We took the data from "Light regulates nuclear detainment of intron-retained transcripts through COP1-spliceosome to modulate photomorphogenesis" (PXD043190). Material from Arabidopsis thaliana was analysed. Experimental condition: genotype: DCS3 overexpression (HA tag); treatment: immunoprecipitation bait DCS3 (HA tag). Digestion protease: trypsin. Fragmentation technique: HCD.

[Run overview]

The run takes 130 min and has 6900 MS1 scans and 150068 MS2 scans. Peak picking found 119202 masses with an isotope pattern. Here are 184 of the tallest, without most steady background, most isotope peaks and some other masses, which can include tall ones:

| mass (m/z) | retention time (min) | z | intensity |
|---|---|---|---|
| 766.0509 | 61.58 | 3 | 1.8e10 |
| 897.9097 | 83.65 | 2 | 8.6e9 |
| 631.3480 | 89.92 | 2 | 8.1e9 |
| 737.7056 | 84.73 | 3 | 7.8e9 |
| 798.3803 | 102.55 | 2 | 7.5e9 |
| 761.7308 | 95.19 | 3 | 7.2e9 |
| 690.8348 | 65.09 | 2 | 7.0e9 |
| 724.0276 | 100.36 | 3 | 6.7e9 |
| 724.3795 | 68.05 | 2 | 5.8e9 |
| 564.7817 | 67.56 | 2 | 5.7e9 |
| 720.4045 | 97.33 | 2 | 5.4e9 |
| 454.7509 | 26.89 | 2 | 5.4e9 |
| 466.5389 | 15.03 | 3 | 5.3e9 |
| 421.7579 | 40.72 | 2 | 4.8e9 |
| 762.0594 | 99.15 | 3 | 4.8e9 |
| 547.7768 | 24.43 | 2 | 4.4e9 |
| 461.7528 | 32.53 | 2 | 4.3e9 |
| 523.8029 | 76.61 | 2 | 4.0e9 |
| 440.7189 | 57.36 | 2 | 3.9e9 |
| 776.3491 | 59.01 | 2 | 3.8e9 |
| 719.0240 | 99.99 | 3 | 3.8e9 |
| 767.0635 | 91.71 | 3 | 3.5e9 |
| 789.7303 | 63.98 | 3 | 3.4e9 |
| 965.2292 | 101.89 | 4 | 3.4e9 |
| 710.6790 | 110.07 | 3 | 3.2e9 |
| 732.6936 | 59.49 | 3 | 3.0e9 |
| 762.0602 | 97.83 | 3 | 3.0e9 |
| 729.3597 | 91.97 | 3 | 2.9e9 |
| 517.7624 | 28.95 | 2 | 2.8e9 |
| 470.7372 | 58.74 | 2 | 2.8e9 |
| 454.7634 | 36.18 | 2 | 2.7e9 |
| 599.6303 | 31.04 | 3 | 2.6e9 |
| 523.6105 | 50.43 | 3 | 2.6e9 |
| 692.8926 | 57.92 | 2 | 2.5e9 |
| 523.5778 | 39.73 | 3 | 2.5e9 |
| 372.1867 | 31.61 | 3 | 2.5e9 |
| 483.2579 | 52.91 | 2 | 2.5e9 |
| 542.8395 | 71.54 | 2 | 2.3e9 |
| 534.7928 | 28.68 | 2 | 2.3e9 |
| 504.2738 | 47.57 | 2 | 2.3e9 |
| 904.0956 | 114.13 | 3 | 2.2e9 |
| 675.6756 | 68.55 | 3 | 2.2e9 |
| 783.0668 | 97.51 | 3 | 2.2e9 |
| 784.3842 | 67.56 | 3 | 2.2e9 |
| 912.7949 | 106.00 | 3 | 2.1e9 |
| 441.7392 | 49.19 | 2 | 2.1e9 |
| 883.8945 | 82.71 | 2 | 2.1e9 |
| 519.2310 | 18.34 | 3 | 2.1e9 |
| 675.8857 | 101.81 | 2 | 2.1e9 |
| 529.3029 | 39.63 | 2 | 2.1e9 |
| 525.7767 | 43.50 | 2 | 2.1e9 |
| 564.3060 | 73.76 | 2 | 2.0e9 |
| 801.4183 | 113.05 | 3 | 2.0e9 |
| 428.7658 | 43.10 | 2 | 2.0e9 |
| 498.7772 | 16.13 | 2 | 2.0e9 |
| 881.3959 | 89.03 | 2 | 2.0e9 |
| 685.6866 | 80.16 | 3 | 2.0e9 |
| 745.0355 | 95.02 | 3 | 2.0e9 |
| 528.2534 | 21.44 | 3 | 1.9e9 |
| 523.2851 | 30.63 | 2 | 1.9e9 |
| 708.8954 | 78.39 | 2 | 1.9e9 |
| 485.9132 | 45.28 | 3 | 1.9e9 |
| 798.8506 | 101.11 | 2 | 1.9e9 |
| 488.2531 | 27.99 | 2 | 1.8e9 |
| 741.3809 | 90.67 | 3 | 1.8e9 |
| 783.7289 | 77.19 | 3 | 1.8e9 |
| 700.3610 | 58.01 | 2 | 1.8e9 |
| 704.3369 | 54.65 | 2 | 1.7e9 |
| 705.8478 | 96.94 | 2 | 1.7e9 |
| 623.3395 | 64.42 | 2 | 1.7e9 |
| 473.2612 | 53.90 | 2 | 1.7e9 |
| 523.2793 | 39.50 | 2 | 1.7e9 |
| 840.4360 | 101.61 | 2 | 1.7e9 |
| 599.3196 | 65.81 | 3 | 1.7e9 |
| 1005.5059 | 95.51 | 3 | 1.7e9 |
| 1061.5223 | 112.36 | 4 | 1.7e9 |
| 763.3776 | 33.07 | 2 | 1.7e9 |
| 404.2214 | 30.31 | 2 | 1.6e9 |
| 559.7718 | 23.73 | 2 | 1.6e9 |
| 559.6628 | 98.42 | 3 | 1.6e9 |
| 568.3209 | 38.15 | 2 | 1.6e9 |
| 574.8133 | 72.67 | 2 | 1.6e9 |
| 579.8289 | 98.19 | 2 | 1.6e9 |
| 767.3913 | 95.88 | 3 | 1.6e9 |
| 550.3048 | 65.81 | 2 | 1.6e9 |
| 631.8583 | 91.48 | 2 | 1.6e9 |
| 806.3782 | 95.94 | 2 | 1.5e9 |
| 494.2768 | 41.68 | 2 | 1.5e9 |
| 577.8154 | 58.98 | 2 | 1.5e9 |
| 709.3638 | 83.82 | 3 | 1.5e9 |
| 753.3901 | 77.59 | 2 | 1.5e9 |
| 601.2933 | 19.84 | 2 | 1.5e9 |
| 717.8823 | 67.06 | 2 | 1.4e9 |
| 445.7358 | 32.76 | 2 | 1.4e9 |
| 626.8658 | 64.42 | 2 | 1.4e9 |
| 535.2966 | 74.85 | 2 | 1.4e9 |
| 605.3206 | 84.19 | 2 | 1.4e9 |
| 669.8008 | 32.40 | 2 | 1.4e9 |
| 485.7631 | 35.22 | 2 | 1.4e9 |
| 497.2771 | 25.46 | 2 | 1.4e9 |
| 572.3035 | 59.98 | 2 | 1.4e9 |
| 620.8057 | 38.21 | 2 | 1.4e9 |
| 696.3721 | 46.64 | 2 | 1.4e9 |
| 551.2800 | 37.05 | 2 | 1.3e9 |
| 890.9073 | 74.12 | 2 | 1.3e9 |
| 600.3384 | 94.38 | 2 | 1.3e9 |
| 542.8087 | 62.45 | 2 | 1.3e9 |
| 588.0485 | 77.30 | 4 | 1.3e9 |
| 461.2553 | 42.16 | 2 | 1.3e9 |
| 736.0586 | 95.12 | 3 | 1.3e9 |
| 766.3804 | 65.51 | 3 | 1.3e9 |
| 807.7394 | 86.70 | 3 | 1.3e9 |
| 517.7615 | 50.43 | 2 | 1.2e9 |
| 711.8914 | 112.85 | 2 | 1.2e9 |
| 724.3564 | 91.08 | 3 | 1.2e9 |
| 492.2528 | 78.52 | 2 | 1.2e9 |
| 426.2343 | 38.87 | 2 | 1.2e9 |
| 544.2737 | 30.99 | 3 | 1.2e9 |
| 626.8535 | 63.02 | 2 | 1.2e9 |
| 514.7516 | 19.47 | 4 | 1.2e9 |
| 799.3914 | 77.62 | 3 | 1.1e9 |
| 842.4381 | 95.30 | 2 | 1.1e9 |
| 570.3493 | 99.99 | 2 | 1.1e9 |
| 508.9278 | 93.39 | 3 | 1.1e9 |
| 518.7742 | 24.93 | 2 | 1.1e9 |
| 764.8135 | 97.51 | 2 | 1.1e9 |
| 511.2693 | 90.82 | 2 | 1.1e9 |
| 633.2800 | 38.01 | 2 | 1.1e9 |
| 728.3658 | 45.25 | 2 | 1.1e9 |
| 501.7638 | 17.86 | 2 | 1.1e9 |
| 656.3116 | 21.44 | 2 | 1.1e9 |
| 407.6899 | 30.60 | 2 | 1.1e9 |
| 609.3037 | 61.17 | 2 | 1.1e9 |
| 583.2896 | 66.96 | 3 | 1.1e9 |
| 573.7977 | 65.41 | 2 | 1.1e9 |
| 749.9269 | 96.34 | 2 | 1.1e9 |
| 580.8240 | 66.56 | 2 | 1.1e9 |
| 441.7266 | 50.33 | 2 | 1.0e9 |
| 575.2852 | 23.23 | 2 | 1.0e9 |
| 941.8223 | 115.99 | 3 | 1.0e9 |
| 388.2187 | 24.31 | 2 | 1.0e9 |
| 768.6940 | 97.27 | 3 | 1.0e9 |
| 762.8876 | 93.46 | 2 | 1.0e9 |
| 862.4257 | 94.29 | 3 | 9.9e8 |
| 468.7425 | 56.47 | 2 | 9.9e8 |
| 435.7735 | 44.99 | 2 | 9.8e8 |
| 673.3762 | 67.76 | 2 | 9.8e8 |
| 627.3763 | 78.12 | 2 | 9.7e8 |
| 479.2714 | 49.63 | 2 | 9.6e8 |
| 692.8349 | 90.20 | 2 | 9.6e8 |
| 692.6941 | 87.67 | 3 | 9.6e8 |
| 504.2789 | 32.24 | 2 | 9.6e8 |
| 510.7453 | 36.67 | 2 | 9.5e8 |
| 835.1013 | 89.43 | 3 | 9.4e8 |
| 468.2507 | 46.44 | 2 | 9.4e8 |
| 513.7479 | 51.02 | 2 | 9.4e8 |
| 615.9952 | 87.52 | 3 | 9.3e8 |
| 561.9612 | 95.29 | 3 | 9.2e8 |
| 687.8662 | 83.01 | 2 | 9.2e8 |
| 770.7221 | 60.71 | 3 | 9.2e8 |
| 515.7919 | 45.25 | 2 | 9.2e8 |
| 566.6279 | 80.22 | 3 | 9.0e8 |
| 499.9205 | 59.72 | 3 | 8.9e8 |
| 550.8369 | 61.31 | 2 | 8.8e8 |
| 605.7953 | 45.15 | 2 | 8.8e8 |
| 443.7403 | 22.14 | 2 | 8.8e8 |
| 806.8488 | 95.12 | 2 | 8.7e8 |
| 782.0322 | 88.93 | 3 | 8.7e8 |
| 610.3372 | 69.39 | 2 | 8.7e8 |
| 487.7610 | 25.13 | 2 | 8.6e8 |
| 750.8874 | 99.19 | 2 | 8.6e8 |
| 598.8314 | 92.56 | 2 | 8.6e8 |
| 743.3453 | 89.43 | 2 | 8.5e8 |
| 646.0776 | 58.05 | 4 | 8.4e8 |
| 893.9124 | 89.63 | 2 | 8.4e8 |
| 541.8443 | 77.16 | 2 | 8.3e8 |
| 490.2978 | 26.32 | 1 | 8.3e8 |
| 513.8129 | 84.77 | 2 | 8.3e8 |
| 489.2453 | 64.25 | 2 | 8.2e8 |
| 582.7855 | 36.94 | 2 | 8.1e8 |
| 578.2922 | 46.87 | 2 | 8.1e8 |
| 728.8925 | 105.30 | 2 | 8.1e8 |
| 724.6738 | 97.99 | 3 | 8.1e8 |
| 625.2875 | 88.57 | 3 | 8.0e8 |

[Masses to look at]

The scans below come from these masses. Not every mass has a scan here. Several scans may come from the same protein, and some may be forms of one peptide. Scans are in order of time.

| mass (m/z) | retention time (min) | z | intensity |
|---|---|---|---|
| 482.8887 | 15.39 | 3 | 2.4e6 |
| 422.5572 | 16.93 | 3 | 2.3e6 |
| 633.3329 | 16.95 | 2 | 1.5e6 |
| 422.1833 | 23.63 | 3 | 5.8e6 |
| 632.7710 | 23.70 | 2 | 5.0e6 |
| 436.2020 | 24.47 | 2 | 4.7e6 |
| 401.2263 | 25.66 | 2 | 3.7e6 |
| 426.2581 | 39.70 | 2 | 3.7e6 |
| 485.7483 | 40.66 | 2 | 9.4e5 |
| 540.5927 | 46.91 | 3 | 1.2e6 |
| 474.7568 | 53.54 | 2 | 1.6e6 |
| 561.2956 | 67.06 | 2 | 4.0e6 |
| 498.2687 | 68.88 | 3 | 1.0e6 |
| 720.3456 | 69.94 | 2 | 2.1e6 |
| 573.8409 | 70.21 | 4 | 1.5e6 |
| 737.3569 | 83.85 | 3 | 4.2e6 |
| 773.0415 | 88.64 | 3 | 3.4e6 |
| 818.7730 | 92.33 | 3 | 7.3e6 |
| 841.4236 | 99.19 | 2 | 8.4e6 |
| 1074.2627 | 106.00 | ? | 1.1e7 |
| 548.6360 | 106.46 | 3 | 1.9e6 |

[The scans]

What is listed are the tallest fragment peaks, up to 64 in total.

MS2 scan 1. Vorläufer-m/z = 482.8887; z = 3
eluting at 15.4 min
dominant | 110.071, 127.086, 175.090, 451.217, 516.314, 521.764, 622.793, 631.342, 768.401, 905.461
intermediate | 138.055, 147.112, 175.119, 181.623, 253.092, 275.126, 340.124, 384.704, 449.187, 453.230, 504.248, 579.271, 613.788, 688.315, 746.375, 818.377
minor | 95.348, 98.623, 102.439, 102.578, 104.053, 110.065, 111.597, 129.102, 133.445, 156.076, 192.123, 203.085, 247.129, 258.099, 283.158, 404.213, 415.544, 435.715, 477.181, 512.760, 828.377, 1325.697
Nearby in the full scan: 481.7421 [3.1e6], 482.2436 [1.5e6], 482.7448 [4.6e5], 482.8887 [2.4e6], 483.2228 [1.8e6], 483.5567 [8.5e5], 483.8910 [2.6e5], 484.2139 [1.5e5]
Ions assigned:
  175.119 y_1
  516.314 y_4
  631.342 y_5
  768.401 y_6
  384.704 y_6^2
  905.461 y_7
  453.230 y_7^2
  521.764 y_8^2
  579.271 y_9^2
  622.793 y_10^2
  688.315 y_11^2
  203.085 b_2
  512.760 y_8-18^2
  613.788 y_10-18^2
  175.090 a_2
  247.129 internal-HH-28
  253.092 internal-DH
  275.126 internal-HH
  340.124 internal-SDH
  104.053 imm(M)
  110.071 imm(H)
Leading candidate: AMSDHHHDEVLR [99%]

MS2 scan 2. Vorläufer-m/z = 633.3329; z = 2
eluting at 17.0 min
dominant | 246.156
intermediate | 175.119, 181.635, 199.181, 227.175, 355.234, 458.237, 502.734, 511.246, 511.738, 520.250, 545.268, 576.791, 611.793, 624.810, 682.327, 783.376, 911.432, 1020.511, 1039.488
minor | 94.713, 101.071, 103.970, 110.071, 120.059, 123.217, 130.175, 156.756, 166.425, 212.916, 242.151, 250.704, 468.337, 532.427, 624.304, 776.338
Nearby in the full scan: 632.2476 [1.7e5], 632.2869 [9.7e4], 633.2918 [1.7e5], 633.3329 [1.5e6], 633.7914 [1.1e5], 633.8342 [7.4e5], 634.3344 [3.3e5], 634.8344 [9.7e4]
Ions assigned:
  175.119 y_1
  246.156 y_2
  458.237 y_4
  545.268 y_5
  682.327 y_6
  783.376 y_7
  911.432 y_8
  1039.488 y_9
  520.250 y_9^2
  576.791 y_10^2
  227.175 b_2
  355.234 b_3
  1020.511 b_9
  511.246 y_9-18^2
  511.738 y_9-17^2
  199.181 a_2
  242.151 internal-IQ
  101.071 imm(Q)
  110.071 imm(H)
Leading candidate: LIQQTHSPDAR [99%]

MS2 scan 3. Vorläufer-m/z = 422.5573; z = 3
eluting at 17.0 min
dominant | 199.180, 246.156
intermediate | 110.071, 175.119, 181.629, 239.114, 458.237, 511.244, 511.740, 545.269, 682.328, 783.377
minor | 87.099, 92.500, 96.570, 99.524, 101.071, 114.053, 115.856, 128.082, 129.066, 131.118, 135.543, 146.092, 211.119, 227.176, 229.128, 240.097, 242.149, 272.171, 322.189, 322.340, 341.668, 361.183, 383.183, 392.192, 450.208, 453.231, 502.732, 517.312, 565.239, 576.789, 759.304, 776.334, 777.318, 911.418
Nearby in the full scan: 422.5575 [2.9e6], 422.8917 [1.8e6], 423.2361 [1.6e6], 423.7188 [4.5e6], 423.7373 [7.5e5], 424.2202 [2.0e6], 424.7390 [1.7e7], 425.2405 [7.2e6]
The same neutral mass as scan 2, at another charge and at about the same time. Recurring here: scan 2's b_2, y_1, y_2, y_4, y_5, y_6, y_7 and y_10^2.
Ions assigned:
  175.119 y_1
  246.156 y_2
  361.183 y_3
  458.237 y_4
  545.269 y_5
  682.328 y_6
  341.668 y_6^2
  783.377 y_7
  392.192 y_7^2
  576.789 y_10^2
  227.176 b_2
  229.128 y_2-17
  383.183 y_7-18^2
  511.244 y_9-18^2
  511.740 y_9-17^2
  199.180 a_2
  211.119 internal-TH-28
  239.114 internal-TH
  242.149 internal-IQ
  101.071 imm(Q)
  110.071 imm(H)
Leading candidate: LIQQTHSPDAR [99%]

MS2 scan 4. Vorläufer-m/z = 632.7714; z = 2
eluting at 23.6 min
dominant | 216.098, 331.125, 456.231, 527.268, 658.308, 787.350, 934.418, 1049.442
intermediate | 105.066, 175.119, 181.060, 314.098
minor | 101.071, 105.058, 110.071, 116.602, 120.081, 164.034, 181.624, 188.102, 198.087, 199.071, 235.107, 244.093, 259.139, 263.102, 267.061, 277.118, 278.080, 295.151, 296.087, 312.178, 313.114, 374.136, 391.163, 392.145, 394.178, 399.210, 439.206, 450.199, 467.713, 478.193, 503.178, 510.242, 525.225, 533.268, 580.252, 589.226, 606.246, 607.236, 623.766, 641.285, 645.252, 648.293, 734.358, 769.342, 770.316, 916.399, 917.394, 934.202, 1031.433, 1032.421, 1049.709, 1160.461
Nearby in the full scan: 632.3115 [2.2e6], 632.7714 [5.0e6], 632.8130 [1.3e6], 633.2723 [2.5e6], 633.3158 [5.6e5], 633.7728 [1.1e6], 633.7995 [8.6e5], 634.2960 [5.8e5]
Ions assigned:
  175.119 y_1
  312.178 y_2
  399.210 y_3
  456.231 y_4
  527.268 y_5
  658.308 y_6
  787.350 y_7
  394.178 y_7^2
  934.418 y_8
  467.713 y_8^2
  1049.442 y_9
  525.225 y_9^2
  216.098 b_2
  331.125 b_3
  478.193 b_4
  607.236 b_5
  295.151 y_2-17
  439.206 y_4-17
  510.242 y_5-17
  641.285 y_6-17
  769.342 y_7-18
  770.316 y_7-17
  917.394 y_8-17
  1031.433 y_9-18
  1032.421 y_9-17
  580.252 y_10-18^2
  198.087 b_2-18
  199.071 b_2-17
  313.114 b_3-18
  314.098 b_3-17
  589.226 b_5-18
  188.102 a_2
  450.199 a_4
  623.766 precursor-18^2
  235.107 internal-DF-28
  244.093 internal-QD
  263.102 internal-DF
  277.118 internal-FE
  374.136 internal-DFE-18
  391.163 internal-QDF
  392.145 internal-DFE
  101.071 imm(Q)
  110.071 imm(H)
  120.081 imm(F)
Leading candidate: SQDFEMAGSHR [99%]

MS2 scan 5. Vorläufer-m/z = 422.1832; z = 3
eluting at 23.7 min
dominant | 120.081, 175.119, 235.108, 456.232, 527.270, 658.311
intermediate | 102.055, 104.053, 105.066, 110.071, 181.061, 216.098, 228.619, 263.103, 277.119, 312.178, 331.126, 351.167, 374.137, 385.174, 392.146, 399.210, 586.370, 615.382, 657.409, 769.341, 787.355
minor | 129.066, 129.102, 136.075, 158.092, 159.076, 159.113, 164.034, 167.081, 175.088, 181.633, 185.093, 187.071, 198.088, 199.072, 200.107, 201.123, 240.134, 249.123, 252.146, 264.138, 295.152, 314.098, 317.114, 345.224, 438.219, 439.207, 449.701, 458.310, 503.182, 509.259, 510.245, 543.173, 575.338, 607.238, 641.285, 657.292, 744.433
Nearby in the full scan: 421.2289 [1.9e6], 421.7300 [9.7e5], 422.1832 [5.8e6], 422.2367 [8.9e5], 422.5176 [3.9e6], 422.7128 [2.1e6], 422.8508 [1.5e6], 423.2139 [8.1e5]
Same neutral mass as scan 4, in a different charge state and at about the same time. Recurring here: scan 4's b_5, y_1, y_2, y_3, y_4, y_5, y_6 and y_7.
Ions assigned:
  175.119 y_1
  312.178 y_2
  399.210 y_3
  200.107 y_3^2
  456.232 y_4
  228.619 y_4^2
  527.270 y_5
  264.138 y_5^2
  658.311 y_6
  787.355 y_7
  216.098 b_2
  331.126 b_3
  607.238 b_5
  158.092 y_1-17
  295.152 y_2-17
  438.219 y_4-18
  439.207 y_4-17
  509.259 y_5-18
  510.245 y_5-17
  641.285 y_6-17
  769.341 y_7-18
  385.174 y_7-18^2
  198.088 b_2-18
  199.072 b_2-17
  314.098 b_3-17
  129.066 internal-AG
  235.108 internal-DF-28
  249.123 internal-FE-28
  263.103 internal-DF
  277.119 internal-FE
  374.137 internal-DFE-18
  392.146 internal-DFE
  102.055 imm(E)
  104.053 imm(M)
  110.071 imm(H)
  120.081 imm(F)
Leading candidate: SQDFEMAGSHR [99%]

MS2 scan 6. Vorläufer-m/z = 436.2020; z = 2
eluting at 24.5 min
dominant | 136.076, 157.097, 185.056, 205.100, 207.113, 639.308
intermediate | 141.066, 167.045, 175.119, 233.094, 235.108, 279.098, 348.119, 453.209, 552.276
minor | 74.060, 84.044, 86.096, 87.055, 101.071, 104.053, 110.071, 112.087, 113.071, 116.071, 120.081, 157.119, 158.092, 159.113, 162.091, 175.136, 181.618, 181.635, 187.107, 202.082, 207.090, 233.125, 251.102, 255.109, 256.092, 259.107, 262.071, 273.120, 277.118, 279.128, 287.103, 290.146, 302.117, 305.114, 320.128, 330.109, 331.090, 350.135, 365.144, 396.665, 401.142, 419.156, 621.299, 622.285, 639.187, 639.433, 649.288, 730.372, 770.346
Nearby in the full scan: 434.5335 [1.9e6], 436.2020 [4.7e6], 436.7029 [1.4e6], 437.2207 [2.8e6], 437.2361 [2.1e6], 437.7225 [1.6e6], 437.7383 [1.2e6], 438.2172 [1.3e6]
Ions assigned:
  175.119 y_1
  290.146 y_2
  453.209 y_3
  552.276 y_4
  639.308 y_5
  770.346 y_6
  233.094 b_2
  320.128 b_3
  158.092 y_1-17
  273.120 y_2-17
  621.299 y_5-18
  622.285 y_5-17
  302.117 b_3-18
  74.060 a_1
  205.100 a_2
  159.113 internal-SV-28
  187.107 internal-SV
  251.102 internal-YD-28
  279.098 internal-YD
  104.053 imm(M)
  112.087 imm(R-17)
  136.076 imm(Y)
Leading candidate: TMSVYDR [99%]

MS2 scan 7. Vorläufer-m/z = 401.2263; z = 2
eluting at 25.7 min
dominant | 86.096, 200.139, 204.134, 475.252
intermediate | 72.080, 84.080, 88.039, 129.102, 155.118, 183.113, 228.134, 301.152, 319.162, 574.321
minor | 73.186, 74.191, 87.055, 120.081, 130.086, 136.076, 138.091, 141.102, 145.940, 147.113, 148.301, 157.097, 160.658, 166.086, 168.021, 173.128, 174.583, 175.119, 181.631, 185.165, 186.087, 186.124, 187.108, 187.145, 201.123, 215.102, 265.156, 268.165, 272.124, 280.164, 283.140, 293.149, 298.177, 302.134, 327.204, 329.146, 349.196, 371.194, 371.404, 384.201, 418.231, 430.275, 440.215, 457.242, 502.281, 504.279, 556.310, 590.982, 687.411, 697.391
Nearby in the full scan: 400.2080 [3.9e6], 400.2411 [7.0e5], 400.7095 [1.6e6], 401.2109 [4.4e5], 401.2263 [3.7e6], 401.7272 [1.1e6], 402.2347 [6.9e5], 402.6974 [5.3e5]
Ions assigned:
  147.113 y_1
  204.134 y_2
  319.162 y_3
  418.231 y_4
  475.252 y_5
  574.321 y_6
  687.411 y_7
  228.134 b_2
  327.204 b_3
  129.102 y_1-18
  130.086 y_1-17
  186.124 y_2-18
  187.108 y_2-17
  301.152 y_3-18
  302.134 y_3-17
  457.242 y_5-18
  556.310 y_6-18
  87.055 a_1
  200.139 a_2
  157.097 internal-VG
  215.102 internal-VD
  272.124 internal-GVD
  329.146 internal-GVDG
  371.194 internal-VGVD
  72.080 imm(V)
  84.080 imm(K-17)
  86.096 imm(L/I)
  88.039 imm(D)
Leading candidate: NLVGVDGK [99%]

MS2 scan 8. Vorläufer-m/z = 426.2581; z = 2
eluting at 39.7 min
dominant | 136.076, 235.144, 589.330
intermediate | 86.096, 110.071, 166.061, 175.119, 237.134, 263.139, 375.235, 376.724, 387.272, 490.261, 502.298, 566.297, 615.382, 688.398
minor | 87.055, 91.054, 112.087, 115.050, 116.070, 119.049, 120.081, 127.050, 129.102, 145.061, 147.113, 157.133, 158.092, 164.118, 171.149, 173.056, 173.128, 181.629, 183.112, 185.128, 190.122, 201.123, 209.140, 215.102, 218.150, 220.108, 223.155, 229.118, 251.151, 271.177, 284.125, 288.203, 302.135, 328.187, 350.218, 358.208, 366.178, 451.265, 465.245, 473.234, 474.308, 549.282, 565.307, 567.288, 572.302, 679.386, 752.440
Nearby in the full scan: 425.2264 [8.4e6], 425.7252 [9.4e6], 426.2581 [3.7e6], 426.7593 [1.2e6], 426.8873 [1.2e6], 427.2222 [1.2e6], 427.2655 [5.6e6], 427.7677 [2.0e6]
Ions assigned:
  175.119 y_1
  288.203 y_2
  387.272 y_3
  502.298 y_4
  615.382 y_5
  752.440 y_6
  376.724 y_6^2
  237.134 b_2
  350.218 b_3
  465.245 b_4
  158.092 y_1-17
  271.177 y_2-17
  209.140 a_2
  328.187 internal-LDV
  366.178 internal-HLD
  86.096 imm(L/I)
  110.071 imm(H)
  112.087 imm(R-17)
Leading candidate: VHLDVLR [95%]

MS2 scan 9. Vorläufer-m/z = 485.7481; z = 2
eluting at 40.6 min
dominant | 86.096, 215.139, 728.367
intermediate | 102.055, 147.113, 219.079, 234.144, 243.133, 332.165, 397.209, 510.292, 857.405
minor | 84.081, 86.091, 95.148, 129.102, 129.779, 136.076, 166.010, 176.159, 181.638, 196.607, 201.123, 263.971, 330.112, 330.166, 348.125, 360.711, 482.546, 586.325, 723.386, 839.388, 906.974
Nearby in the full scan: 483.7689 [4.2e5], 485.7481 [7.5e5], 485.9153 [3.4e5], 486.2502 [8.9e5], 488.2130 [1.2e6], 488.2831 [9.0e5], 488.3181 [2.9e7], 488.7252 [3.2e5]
Ions assigned:
  147.113 y_1
  234.144 y_2
  397.209 y_3
  510.292 y_4
  728.367 y_6
  857.405 y_7
  243.133 b_2
  330.166 b_3
  129.102 y_1-18
  839.388 y_7-18
  215.139 a_2
  219.079 internal-SM
  330.112 internal-ESM-18
  332.165 internal-SML
  348.125 internal-ESM
  84.081 imm(K-17)
  86.096 imm(L/I)
  102.055 imm(E)
  136.076 imm(Y)
Leading candidate: LESMLYSK [99%]

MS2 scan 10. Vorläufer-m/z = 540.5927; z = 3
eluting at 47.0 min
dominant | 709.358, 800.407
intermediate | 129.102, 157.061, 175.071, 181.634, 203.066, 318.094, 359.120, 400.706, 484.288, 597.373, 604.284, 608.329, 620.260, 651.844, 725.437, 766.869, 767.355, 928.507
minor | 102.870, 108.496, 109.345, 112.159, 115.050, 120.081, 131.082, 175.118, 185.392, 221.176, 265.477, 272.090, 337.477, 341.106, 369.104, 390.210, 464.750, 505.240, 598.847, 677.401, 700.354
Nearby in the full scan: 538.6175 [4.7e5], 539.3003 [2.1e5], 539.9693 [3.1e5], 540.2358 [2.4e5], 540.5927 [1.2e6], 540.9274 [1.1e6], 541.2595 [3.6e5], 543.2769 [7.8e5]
Ions assigned:
  175.118 y_1
  604.284 y_4
  800.407 y_6
  400.706 y_6^2
  928.507 y_7
  464.750 y_7^2
  608.329 y_10^2
  651.844 y_11^2
  709.358 y_12^2
  766.869 y_13^2
  203.066 b_2
  318.094 b_3
  700.354 y_12-18^2
  175.071 a_2
Leading candidate: SDDSSSIKPVWNER [99%]

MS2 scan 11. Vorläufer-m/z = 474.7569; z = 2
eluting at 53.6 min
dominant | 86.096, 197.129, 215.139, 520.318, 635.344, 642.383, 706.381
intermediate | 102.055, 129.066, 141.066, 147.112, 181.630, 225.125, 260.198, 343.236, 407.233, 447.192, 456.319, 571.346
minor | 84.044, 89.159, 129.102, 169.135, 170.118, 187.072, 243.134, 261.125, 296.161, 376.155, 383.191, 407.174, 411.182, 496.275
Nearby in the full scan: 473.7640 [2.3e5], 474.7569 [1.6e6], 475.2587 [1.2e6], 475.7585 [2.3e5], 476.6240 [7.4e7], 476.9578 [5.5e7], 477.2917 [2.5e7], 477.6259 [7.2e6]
Ions assigned:
  147.112 y_1
  260.198 y_2
  407.233 y_3
  520.318 y_4
  635.344 y_5
  706.381 y_6
  243.134 b_2
  129.102 y_1-18
  343.236 y_3-64
  456.319 y_4-64
  571.346 y_5-64
  642.383 y_6-64
  225.125 b_2-18
  296.161 b_3-18
  102.055 a_1
  215.139 a_2
  187.072 internal-AD
  261.125 internal-IM(ox)
  376.155 internal-DIM(ox)
  447.192 internal-ADIM(ox)
  84.044 imm(E-18)
  86.096 imm(L/I)
Leading candidate: EIADIM(ox)LK [99%]

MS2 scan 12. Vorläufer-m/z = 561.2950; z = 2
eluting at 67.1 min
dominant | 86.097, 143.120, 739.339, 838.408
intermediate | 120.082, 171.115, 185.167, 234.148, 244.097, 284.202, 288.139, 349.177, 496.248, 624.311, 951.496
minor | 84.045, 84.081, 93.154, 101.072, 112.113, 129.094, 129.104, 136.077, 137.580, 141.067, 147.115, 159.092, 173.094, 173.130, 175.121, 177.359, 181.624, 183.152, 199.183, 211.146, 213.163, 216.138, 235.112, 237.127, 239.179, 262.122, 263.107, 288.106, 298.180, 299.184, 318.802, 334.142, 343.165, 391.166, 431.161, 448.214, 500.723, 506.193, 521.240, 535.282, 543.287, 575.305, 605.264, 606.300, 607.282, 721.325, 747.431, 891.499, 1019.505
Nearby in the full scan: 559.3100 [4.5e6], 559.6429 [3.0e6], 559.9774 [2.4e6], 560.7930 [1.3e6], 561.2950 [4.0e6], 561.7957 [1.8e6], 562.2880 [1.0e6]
Ions assigned:
  147.115 y_1
  234.148 y_2
  349.177 y_3
  496.248 y_4
  624.311 y_5
  739.339 y_6
  838.408 y_7
  951.496 y_8
  171.115 b_2
  284.202 b_3
  129.104 y_1-18
  216.138 y_2-18
  606.300 y_5-18
  607.282 y_5-17
  721.325 y_6-18
  143.120 a_2
  185.167 internal-LV-28
  213.163 internal-LV
  235.112 internal-FD-28
  244.097 internal-DQ
  263.107 internal-FD
  343.165 internal-VDQ
  391.166 internal-DQF
  506.193 internal-DQFD
  84.045 imm(Q-17)
  84.081 imm(K-17)
  86.097 imm(L/I)
  101.072 imm(Q)
  120.082 imm(F)
Leading candidate: GLLVDQFDSK [99%]

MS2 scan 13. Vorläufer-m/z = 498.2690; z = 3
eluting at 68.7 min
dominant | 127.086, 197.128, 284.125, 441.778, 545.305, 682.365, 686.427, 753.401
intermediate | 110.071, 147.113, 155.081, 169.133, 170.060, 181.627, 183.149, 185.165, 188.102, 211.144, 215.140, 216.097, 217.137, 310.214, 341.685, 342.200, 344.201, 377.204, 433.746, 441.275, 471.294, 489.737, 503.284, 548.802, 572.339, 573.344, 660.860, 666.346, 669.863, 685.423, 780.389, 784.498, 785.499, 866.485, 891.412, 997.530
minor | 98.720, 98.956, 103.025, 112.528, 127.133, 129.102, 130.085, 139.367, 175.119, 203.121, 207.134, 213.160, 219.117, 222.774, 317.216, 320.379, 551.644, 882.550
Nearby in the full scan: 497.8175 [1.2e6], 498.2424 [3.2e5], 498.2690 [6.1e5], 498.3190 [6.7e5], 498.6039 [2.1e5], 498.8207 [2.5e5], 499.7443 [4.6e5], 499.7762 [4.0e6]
Ions assigned:
  175.119 y_1
  545.305 y_5
  682.365 y_6
  341.685 y_6^2
  753.401 y_7
  377.204 y_7^2
  866.485 y_8
  433.746 y_8^2
  997.530 y_9
  548.802 y_10^2
  669.863 y_12^2
  155.081 b_2
  284.125 b_3
  660.860 y_12-18^2
  127.086 a_2
  344.201 internal-IVM
  110.071 imm(H)
Leading candidate: GPEIVMIAHGAIER [99%]
Probable second peptide in the scan: LPVLTPNLK, 2+, precursor 497.82. Ions: y_1 147.113, b_2 211.144, b_3 310.214, y_4 471.294, y_5 572.339, y_6 685.423, y_7 784.498

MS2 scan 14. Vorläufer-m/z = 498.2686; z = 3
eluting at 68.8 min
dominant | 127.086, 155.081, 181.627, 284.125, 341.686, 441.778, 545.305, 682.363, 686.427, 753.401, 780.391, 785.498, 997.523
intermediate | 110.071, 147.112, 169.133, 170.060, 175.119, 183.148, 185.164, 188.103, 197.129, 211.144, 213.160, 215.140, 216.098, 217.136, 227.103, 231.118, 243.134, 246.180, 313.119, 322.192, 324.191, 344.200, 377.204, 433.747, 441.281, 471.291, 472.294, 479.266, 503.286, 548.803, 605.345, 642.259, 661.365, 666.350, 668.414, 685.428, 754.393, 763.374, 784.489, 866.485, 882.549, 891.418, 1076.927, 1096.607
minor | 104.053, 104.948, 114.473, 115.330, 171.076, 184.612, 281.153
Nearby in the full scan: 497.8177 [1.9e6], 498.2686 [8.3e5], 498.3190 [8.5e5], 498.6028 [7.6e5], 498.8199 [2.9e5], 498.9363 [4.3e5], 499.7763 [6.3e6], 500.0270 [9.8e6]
The same precursor as scan 13 and at about the same time. The peaks in common include that scan's y_6, y_6^2, y_7, y_7^2, y_8, y_8^2, y_9 and y_10^2.
Ions assigned:
  175.119 y_1
  545.305 y_5
  682.363 y_6
  341.686 y_6^2
  753.401 y_7
  377.204 y_7^2
  866.485 y_8
  433.747 y_8^2
  997.523 y_9
  1096.607 y_10
  548.803 y_10^2
  605.345 y_11^2
  479.266 y_13^3
  155.081 b_2
  284.125 b_3
  127.086 a_2
  185.164 internal-IV-28
  213.160 internal-IV
  215.140 internal-EI-28
  227.103 internal-PE
  231.118 internal-VM
  243.134 internal-EI
  344.200 internal-IVM
  104.053 imm(M)
  110.071 imm(H)
Leading candidate: GPEIVMIAHGAIER [99%]

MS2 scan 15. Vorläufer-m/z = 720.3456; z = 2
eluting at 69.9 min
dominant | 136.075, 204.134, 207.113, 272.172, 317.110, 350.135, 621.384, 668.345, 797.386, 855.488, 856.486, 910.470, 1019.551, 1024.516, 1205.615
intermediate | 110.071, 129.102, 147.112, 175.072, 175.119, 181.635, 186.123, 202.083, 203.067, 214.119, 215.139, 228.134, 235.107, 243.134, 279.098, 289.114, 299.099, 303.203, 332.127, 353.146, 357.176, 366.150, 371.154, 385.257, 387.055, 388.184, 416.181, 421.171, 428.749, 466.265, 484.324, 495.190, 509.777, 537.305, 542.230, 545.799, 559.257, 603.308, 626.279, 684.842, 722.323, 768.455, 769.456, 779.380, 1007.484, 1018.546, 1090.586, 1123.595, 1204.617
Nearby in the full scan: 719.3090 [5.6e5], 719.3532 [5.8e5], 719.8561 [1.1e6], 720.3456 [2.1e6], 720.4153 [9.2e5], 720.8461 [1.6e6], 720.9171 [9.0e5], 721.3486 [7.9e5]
Ions assigned:
  147.112 y_1
  204.134 y_2
  303.203 y_3
  466.265 y_4
  537.305 y_5
  668.345 y_6
  797.386 y_7
  910.470 y_8
  1024.516 y_9
  1123.595 y_10
  203.067 b_2
  317.110 b_3
  416.181 b_4
  129.102 y_1-18
  186.123 y_2-18
  779.380 y_7-18
  1007.484 y_9-17
  299.099 b_3-18
  626.279 b_6-17
  175.072 a_2
  289.114 a_3
  388.184 a_4
  332.127 internal-EMA
  357.176 internal-NLE
  366.150 internal-MAY
  495.190 internal-EMAY
  136.075 imm(Y)
Leading candidate: DSNVNLEMAYVGK [99%]

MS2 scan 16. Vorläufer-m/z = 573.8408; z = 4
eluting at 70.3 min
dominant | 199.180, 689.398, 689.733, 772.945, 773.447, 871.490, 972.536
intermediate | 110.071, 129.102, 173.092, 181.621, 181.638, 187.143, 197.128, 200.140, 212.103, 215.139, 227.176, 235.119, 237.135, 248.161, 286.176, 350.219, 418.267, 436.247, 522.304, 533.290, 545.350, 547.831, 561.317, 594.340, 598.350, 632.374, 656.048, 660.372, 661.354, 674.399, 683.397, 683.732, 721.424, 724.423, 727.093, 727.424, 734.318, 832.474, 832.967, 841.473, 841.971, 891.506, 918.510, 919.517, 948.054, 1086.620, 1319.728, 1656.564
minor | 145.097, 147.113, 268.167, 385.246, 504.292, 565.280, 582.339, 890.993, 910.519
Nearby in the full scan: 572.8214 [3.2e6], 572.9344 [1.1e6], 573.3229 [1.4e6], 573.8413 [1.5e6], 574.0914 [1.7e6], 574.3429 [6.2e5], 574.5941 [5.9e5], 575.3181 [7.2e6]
Ions assigned:
  147.113 y_1
  248.161 y_2
  418.267 y_4
  533.290 y_5
  661.354 y_6
  871.490 y_8
  436.247 y_8^2
  972.536 y_9
  1319.728 y_12
  660.372 y_12^2
  724.423 y_13^2
  772.945 y_14^2
  841.473 y_15^2
  561.317 y_15^3
  594.340 y_16^3
  689.398 y_19^3
  727.093 y_20^3
  227.176 b_2
  129.102 y_1-18
  832.474 y_15-18^2
  832.967 y_15-17^2
  199.180 a_2
  145.097 internal-TA-28
  173.092 internal-TA
  187.143 internal-LT-28
  197.128 internal-LT-18
  215.139 internal-LT
  235.119 internal-HP
  237.135 internal-VH
  268.167 internal-LTA-18
  286.176 internal-LTA
  350.219 internal-LVH
  385.246 internal-TALV
  674.399 internal-PKPHIT
  110.071 imm(H)
  689.733 y_19^3 M+1
  727.424 y_20^3 M+1
  773.447 y_14^2 M+1
  841.971 y_15^2 M+1
Leading candidate: ILTALVHPKPHITPLQDGLTK [99%]

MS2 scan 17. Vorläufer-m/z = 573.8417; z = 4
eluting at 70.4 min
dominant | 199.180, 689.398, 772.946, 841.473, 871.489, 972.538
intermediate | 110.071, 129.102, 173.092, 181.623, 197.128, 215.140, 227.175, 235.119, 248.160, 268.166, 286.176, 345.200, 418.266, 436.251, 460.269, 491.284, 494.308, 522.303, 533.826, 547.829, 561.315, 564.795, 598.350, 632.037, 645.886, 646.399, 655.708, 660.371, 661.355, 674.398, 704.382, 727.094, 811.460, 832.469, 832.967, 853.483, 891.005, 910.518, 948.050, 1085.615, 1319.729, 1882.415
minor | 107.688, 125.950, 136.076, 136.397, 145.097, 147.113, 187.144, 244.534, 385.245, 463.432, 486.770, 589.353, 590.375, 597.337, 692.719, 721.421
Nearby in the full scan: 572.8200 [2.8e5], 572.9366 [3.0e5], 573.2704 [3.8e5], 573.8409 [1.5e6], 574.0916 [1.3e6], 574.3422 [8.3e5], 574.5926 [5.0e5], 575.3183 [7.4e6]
The same precursor as scan 16 and at about the same time. Recurring here: scan 16's y_9, y_12, y_12^2, y_14^2, y_15^2, y_15^3, y_19^3 and y_20^3.
Ions assigned:
  147.113 y_1
  248.160 y_2
  418.266 y_4
  661.355 y_6
  871.489 y_8
  436.251 y_8^2
  972.538 y_9
  486.770 y_9^2
  1085.615 y_10
  1319.729 y_12
  660.371 y_12^2
  772.946 y_14^2
  841.473 y_15^2
  561.315 y_15^3
  891.005 y_16^2
  632.037 y_17^3
  655.708 y_18^3
  689.398 y_19^3
  727.094 y_20^3
  227.175 b_2
  129.102 y_1-18
  853.483 y_8-18
  832.469 y_15-18^2
  832.967 y_15-17^2
  199.180 a_2
  145.097 internal-TA-28
  173.092 internal-TA
  187.144 internal-LT-28
  197.128 internal-LT-18
  215.140 internal-LT
  235.119 internal-HP
  268.166 internal-LTA-18
  286.176 internal-LTA
  385.245 internal-TALV
  460.269 internal-HPKP
  674.398 internal-PKPHIT
  110.071 imm(H)
Leading candidate: ILTALVHPKPHITPLQDGLTK [99%]

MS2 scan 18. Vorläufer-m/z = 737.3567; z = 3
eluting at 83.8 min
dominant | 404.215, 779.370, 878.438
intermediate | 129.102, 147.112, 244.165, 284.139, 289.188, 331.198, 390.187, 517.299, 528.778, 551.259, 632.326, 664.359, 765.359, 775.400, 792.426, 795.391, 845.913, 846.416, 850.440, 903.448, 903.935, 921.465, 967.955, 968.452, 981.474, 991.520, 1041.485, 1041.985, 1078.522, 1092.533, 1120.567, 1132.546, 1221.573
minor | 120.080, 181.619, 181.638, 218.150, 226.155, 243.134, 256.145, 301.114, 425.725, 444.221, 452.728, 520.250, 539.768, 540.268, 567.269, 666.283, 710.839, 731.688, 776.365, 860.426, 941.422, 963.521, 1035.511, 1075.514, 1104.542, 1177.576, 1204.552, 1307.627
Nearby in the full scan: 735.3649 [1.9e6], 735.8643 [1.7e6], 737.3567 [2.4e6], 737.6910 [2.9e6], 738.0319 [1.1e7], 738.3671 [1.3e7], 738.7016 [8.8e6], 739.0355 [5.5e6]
Ions assigned:
  147.112 y_1
  244.165 y_2
  331.198 y_3
  632.326 y_6
  795.391 y_7
  981.474 y_8
  1078.522 y_9
  539.768 y_9^2
  845.913 y_14^2
  967.955 y_16^2
  1041.485 y_17^2
  452.728 b_7^2
  1132.546 b_9
  129.102 y_1-18
  226.155 y_2-18
  444.221 b_7-17^2
  731.688 precursor-17^3
  120.080 imm(F)
  540.268 y_9^2 M+1
  968.452 y_16^2 M+1
  1041.985 y_17^2 M+1
Leading candidate: KFEDLRDPMPWYSVDSPK [99%]
Probable second peptide in the scan: LGEHNIDVLEGNEQFINAAK, 3+, precursor 737.70. Ions: y_2 218.150, y_3 289.188, b_5 551.259, b_7 779.370, b_8 878.438, b_9 991.520, b_10 1120.567

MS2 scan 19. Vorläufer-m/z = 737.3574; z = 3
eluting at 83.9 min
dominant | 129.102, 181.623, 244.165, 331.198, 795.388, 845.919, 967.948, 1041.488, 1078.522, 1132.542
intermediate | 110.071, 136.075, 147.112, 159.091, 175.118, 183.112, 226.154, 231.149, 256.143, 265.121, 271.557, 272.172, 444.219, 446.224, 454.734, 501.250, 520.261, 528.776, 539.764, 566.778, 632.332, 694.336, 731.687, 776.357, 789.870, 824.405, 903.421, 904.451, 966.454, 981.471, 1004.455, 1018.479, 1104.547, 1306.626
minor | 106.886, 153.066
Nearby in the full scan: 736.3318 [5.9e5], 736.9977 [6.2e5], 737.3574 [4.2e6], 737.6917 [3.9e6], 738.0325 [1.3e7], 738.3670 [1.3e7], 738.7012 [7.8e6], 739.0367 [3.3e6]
The same precursor as scan 18 and at about the same time. Recurring here: scan 18's y_6, y_7, y_8, y_9, y_9^2, y_14^2, y_16^2 and y_17^2.
Ions assigned:
  147.112 y_1
  244.165 y_2
  331.198 y_3
  446.224 y_4
  632.332 y_6
  795.388 y_7
  981.471 y_8
  1078.522 y_9
  539.764 y_9^2
  1306.626 y_11
  845.919 y_14^2
  903.421 y_15^2
  967.948 y_16^2
  1041.488 y_17^2
  904.451 b_7
  501.250 b_8^2
  1132.542 b_9
  566.778 b_9^2
  789.870 b_12^2
  129.102 y_1-18
  226.154 y_2-18
  444.219 b_7-17^2
  1104.547 a_9
  731.687 precursor-17^3
  136.075 imm(Y)
  159.091 imm(W)
Leading candidate: KFEDLRDPMPWYSVDSPK [99%]

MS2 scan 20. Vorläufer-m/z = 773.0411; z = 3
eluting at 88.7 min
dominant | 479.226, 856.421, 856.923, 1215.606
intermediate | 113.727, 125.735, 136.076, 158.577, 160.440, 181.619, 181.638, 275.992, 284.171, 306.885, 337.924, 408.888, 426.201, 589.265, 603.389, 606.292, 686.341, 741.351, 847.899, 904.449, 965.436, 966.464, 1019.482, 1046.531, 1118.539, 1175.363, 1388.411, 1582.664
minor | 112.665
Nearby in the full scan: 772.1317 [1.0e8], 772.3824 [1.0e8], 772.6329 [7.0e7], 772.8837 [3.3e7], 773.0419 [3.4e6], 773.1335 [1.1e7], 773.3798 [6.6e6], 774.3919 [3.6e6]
Ions assigned:
  284.171 y_2
  686.341 y_6
  904.449 y_8
  1019.482 y_9
  1118.539 y_10
  1215.606 y_11
  856.421 y_17^2
  606.292 b_6
  847.899 y_17-17^2
  589.265 b_6-17
  426.201 internal-PSGPS
  136.076 imm(Y)
  856.923 y_17^2 M+1
Leading candidate: ASNYGLPSGPSAPVDAFSSIDHK [90%]

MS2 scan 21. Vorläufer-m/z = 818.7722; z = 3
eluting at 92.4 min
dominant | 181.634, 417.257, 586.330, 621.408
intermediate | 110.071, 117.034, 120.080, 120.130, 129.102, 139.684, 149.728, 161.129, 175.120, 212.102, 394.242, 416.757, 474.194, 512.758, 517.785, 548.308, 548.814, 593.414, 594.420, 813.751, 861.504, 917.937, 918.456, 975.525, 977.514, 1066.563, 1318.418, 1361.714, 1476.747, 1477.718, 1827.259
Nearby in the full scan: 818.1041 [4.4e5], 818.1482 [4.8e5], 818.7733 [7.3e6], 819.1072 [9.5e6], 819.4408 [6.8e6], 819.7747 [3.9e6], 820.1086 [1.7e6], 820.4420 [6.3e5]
Ions assigned: nothing assigned
Leading candidate: no peptide assigned

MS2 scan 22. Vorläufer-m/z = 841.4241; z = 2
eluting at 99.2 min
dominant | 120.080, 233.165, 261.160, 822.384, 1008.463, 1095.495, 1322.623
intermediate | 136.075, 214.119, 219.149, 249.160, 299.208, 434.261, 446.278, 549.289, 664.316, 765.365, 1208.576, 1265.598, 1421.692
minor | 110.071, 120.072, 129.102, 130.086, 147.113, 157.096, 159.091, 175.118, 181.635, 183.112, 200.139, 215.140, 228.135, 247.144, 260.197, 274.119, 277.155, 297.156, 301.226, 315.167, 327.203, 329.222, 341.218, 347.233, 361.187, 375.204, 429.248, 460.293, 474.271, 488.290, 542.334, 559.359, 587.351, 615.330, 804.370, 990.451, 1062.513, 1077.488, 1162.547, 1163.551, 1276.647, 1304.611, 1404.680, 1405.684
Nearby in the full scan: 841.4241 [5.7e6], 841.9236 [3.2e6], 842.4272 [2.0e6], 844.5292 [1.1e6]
Ions assigned:
  147.113 y_1
  260.197 y_2
  347.233 y_3
  434.261 y_4
  549.289 y_5
  664.316 y_6
  765.365 y_7
  822.384 y_8
  1008.463 y_9
  1095.495 y_10
  1208.576 y_11
  1265.598 y_12
  1322.623 y_13
  1421.692 y_14
  261.160 b_2
  474.271 b_5
  587.351 b_6
  129.102 y_1-18
  130.086 y_1-17
  329.222 y_3-18
  804.370 y_8-18
  990.451 y_9-18
  1077.488 y_10-18
  1304.611 y_13-18
  1404.680 y_14-17
  233.165 a_2
  446.278 a_5
  559.359 a_6
  157.096 internal-VG
  214.119 internal-VGG
  219.149 internal-FV-28
  228.135 internal-GGL
  247.144 internal-FV
  274.119 internal-SW
  315.167 internal-GGLS
  327.203 internal-VGGL
  361.187 internal-FVGG
  120.080 imm(F)
  159.091 imm(W)
  1405.684 y_14-17 M+1
Leading candidate: LFVGGLSWGTDDSSLK [99%]

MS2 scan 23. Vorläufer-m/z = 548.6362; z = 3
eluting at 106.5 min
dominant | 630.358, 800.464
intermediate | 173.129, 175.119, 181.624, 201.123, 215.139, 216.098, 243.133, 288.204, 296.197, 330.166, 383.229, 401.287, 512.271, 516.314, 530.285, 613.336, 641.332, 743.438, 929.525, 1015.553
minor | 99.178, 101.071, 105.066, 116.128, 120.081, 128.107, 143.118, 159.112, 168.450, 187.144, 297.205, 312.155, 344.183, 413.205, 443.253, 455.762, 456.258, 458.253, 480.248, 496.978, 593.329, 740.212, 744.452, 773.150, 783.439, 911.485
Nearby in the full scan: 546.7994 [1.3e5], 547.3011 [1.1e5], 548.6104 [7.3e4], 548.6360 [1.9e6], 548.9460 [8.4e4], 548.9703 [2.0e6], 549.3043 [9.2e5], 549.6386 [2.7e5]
Ions assigned:
  175.119 y_1
  288.204 y_2
  401.287 y_3
  516.314 y_4
  630.358 y_5
  743.438 y_6
  800.464 y_7
  1015.553 y_9
  201.123 b_2
  443.253 b_4
  530.285 b_5
  613.336 y_5-17
  783.439 y_7-17
  911.485 y_8-17
  455.762 y_8-18^2
  456.258 y_8-17^2
  296.197 b_3-18
  512.271 b_5-18
  173.129 a_2
  187.144 internal-TL-28
  215.139 internal-TL
  216.098 internal-SQ
  243.133 internal-LE
  312.155 internal-LES-18
  330.166 internal-LES
  344.183 internal-TLE
  101.071 imm(Q)
Leading candidate: VTLESVSQGLNDLIR [99%]

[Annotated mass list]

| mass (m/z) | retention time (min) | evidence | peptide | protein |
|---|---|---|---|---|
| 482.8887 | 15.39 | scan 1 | AMSDHHHDEVLR | SEOB |
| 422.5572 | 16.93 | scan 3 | LIQQTHSPDAR | SEOB |
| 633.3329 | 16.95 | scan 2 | LIQQTHSPDAR | SEOB |
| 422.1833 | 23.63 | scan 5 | SQDFEMAGSHR | CLPC2 |
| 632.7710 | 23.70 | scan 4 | SQDFEMAGSHR | CLPC2 |
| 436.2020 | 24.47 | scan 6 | TMSVYDR | SEOB |
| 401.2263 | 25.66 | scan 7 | NLVGVDGK | SEOB |
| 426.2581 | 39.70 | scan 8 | VHLDVLR | SEOB |
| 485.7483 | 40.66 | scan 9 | LESMLYSK | SEOB |
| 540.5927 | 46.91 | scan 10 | SDDSSSIKPVWNER | Calcium-dependent lipid-binding (CaLB domain) family protein (Q9LNV0) |
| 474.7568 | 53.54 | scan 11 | EIADIM(ox)LK | CLPC2 |
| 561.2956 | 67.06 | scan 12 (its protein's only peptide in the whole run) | GLLVDQFDSK | Patatin (A0A178W4A0) (rests on one peptide) |
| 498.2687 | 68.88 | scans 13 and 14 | GPEIVMIAHGAIER | SEOB |
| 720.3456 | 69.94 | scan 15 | DSNVNLEMAYVGK | SEOB |
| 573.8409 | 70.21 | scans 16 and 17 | ILTALVHPKPHITPLQDGLTK | SEOB |
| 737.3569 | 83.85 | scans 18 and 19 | KFEDLRDPMPWYSVDSPK | SEOB |
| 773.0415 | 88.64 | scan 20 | ASNYGLPSGPSAPVDAFSSIDHK | Calcium-dependent lipid-binding (CaLB domain) family protein (Q9LNV0) |
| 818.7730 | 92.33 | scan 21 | unassigned | - |
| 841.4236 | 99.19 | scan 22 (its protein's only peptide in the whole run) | LFVGGLSWGTDDSSLK | RBG4 (rests on one peptide) |
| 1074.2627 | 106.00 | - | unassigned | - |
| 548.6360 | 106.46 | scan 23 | VTLESVSQGLNDLIR | SEOB |

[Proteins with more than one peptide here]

- Scans 1, 2, 3, 6, 7, 8, 9, 13, 14, 15, 16, 17, 18, 19 and 23: 11 peptides of Protein SIEVE ELEMENT OCCLUSION B (SEOB, Q9SS87). These scans cover residues 46-56, 189-203, 326-346, 349-355, 386-393, 421-438, 549-561, 599-606, 640-660 and 674-685 of its 740 residues.
- Scans 4, 5 and 11: 2 peptides of Chaperone protein ClpC2, chloroplastic (CLPC2, Q9SXJ7). These scans cover residues 548-558 and 845-852 of its 952 residues.
- Scans 10 and 20: 2 peptides of Calcium-dependent lipid-binding (CaLB domain) family protein (At1g07310, Q9LNV0). These scans cover residues 47-60 and 226-248 of its 352 residues.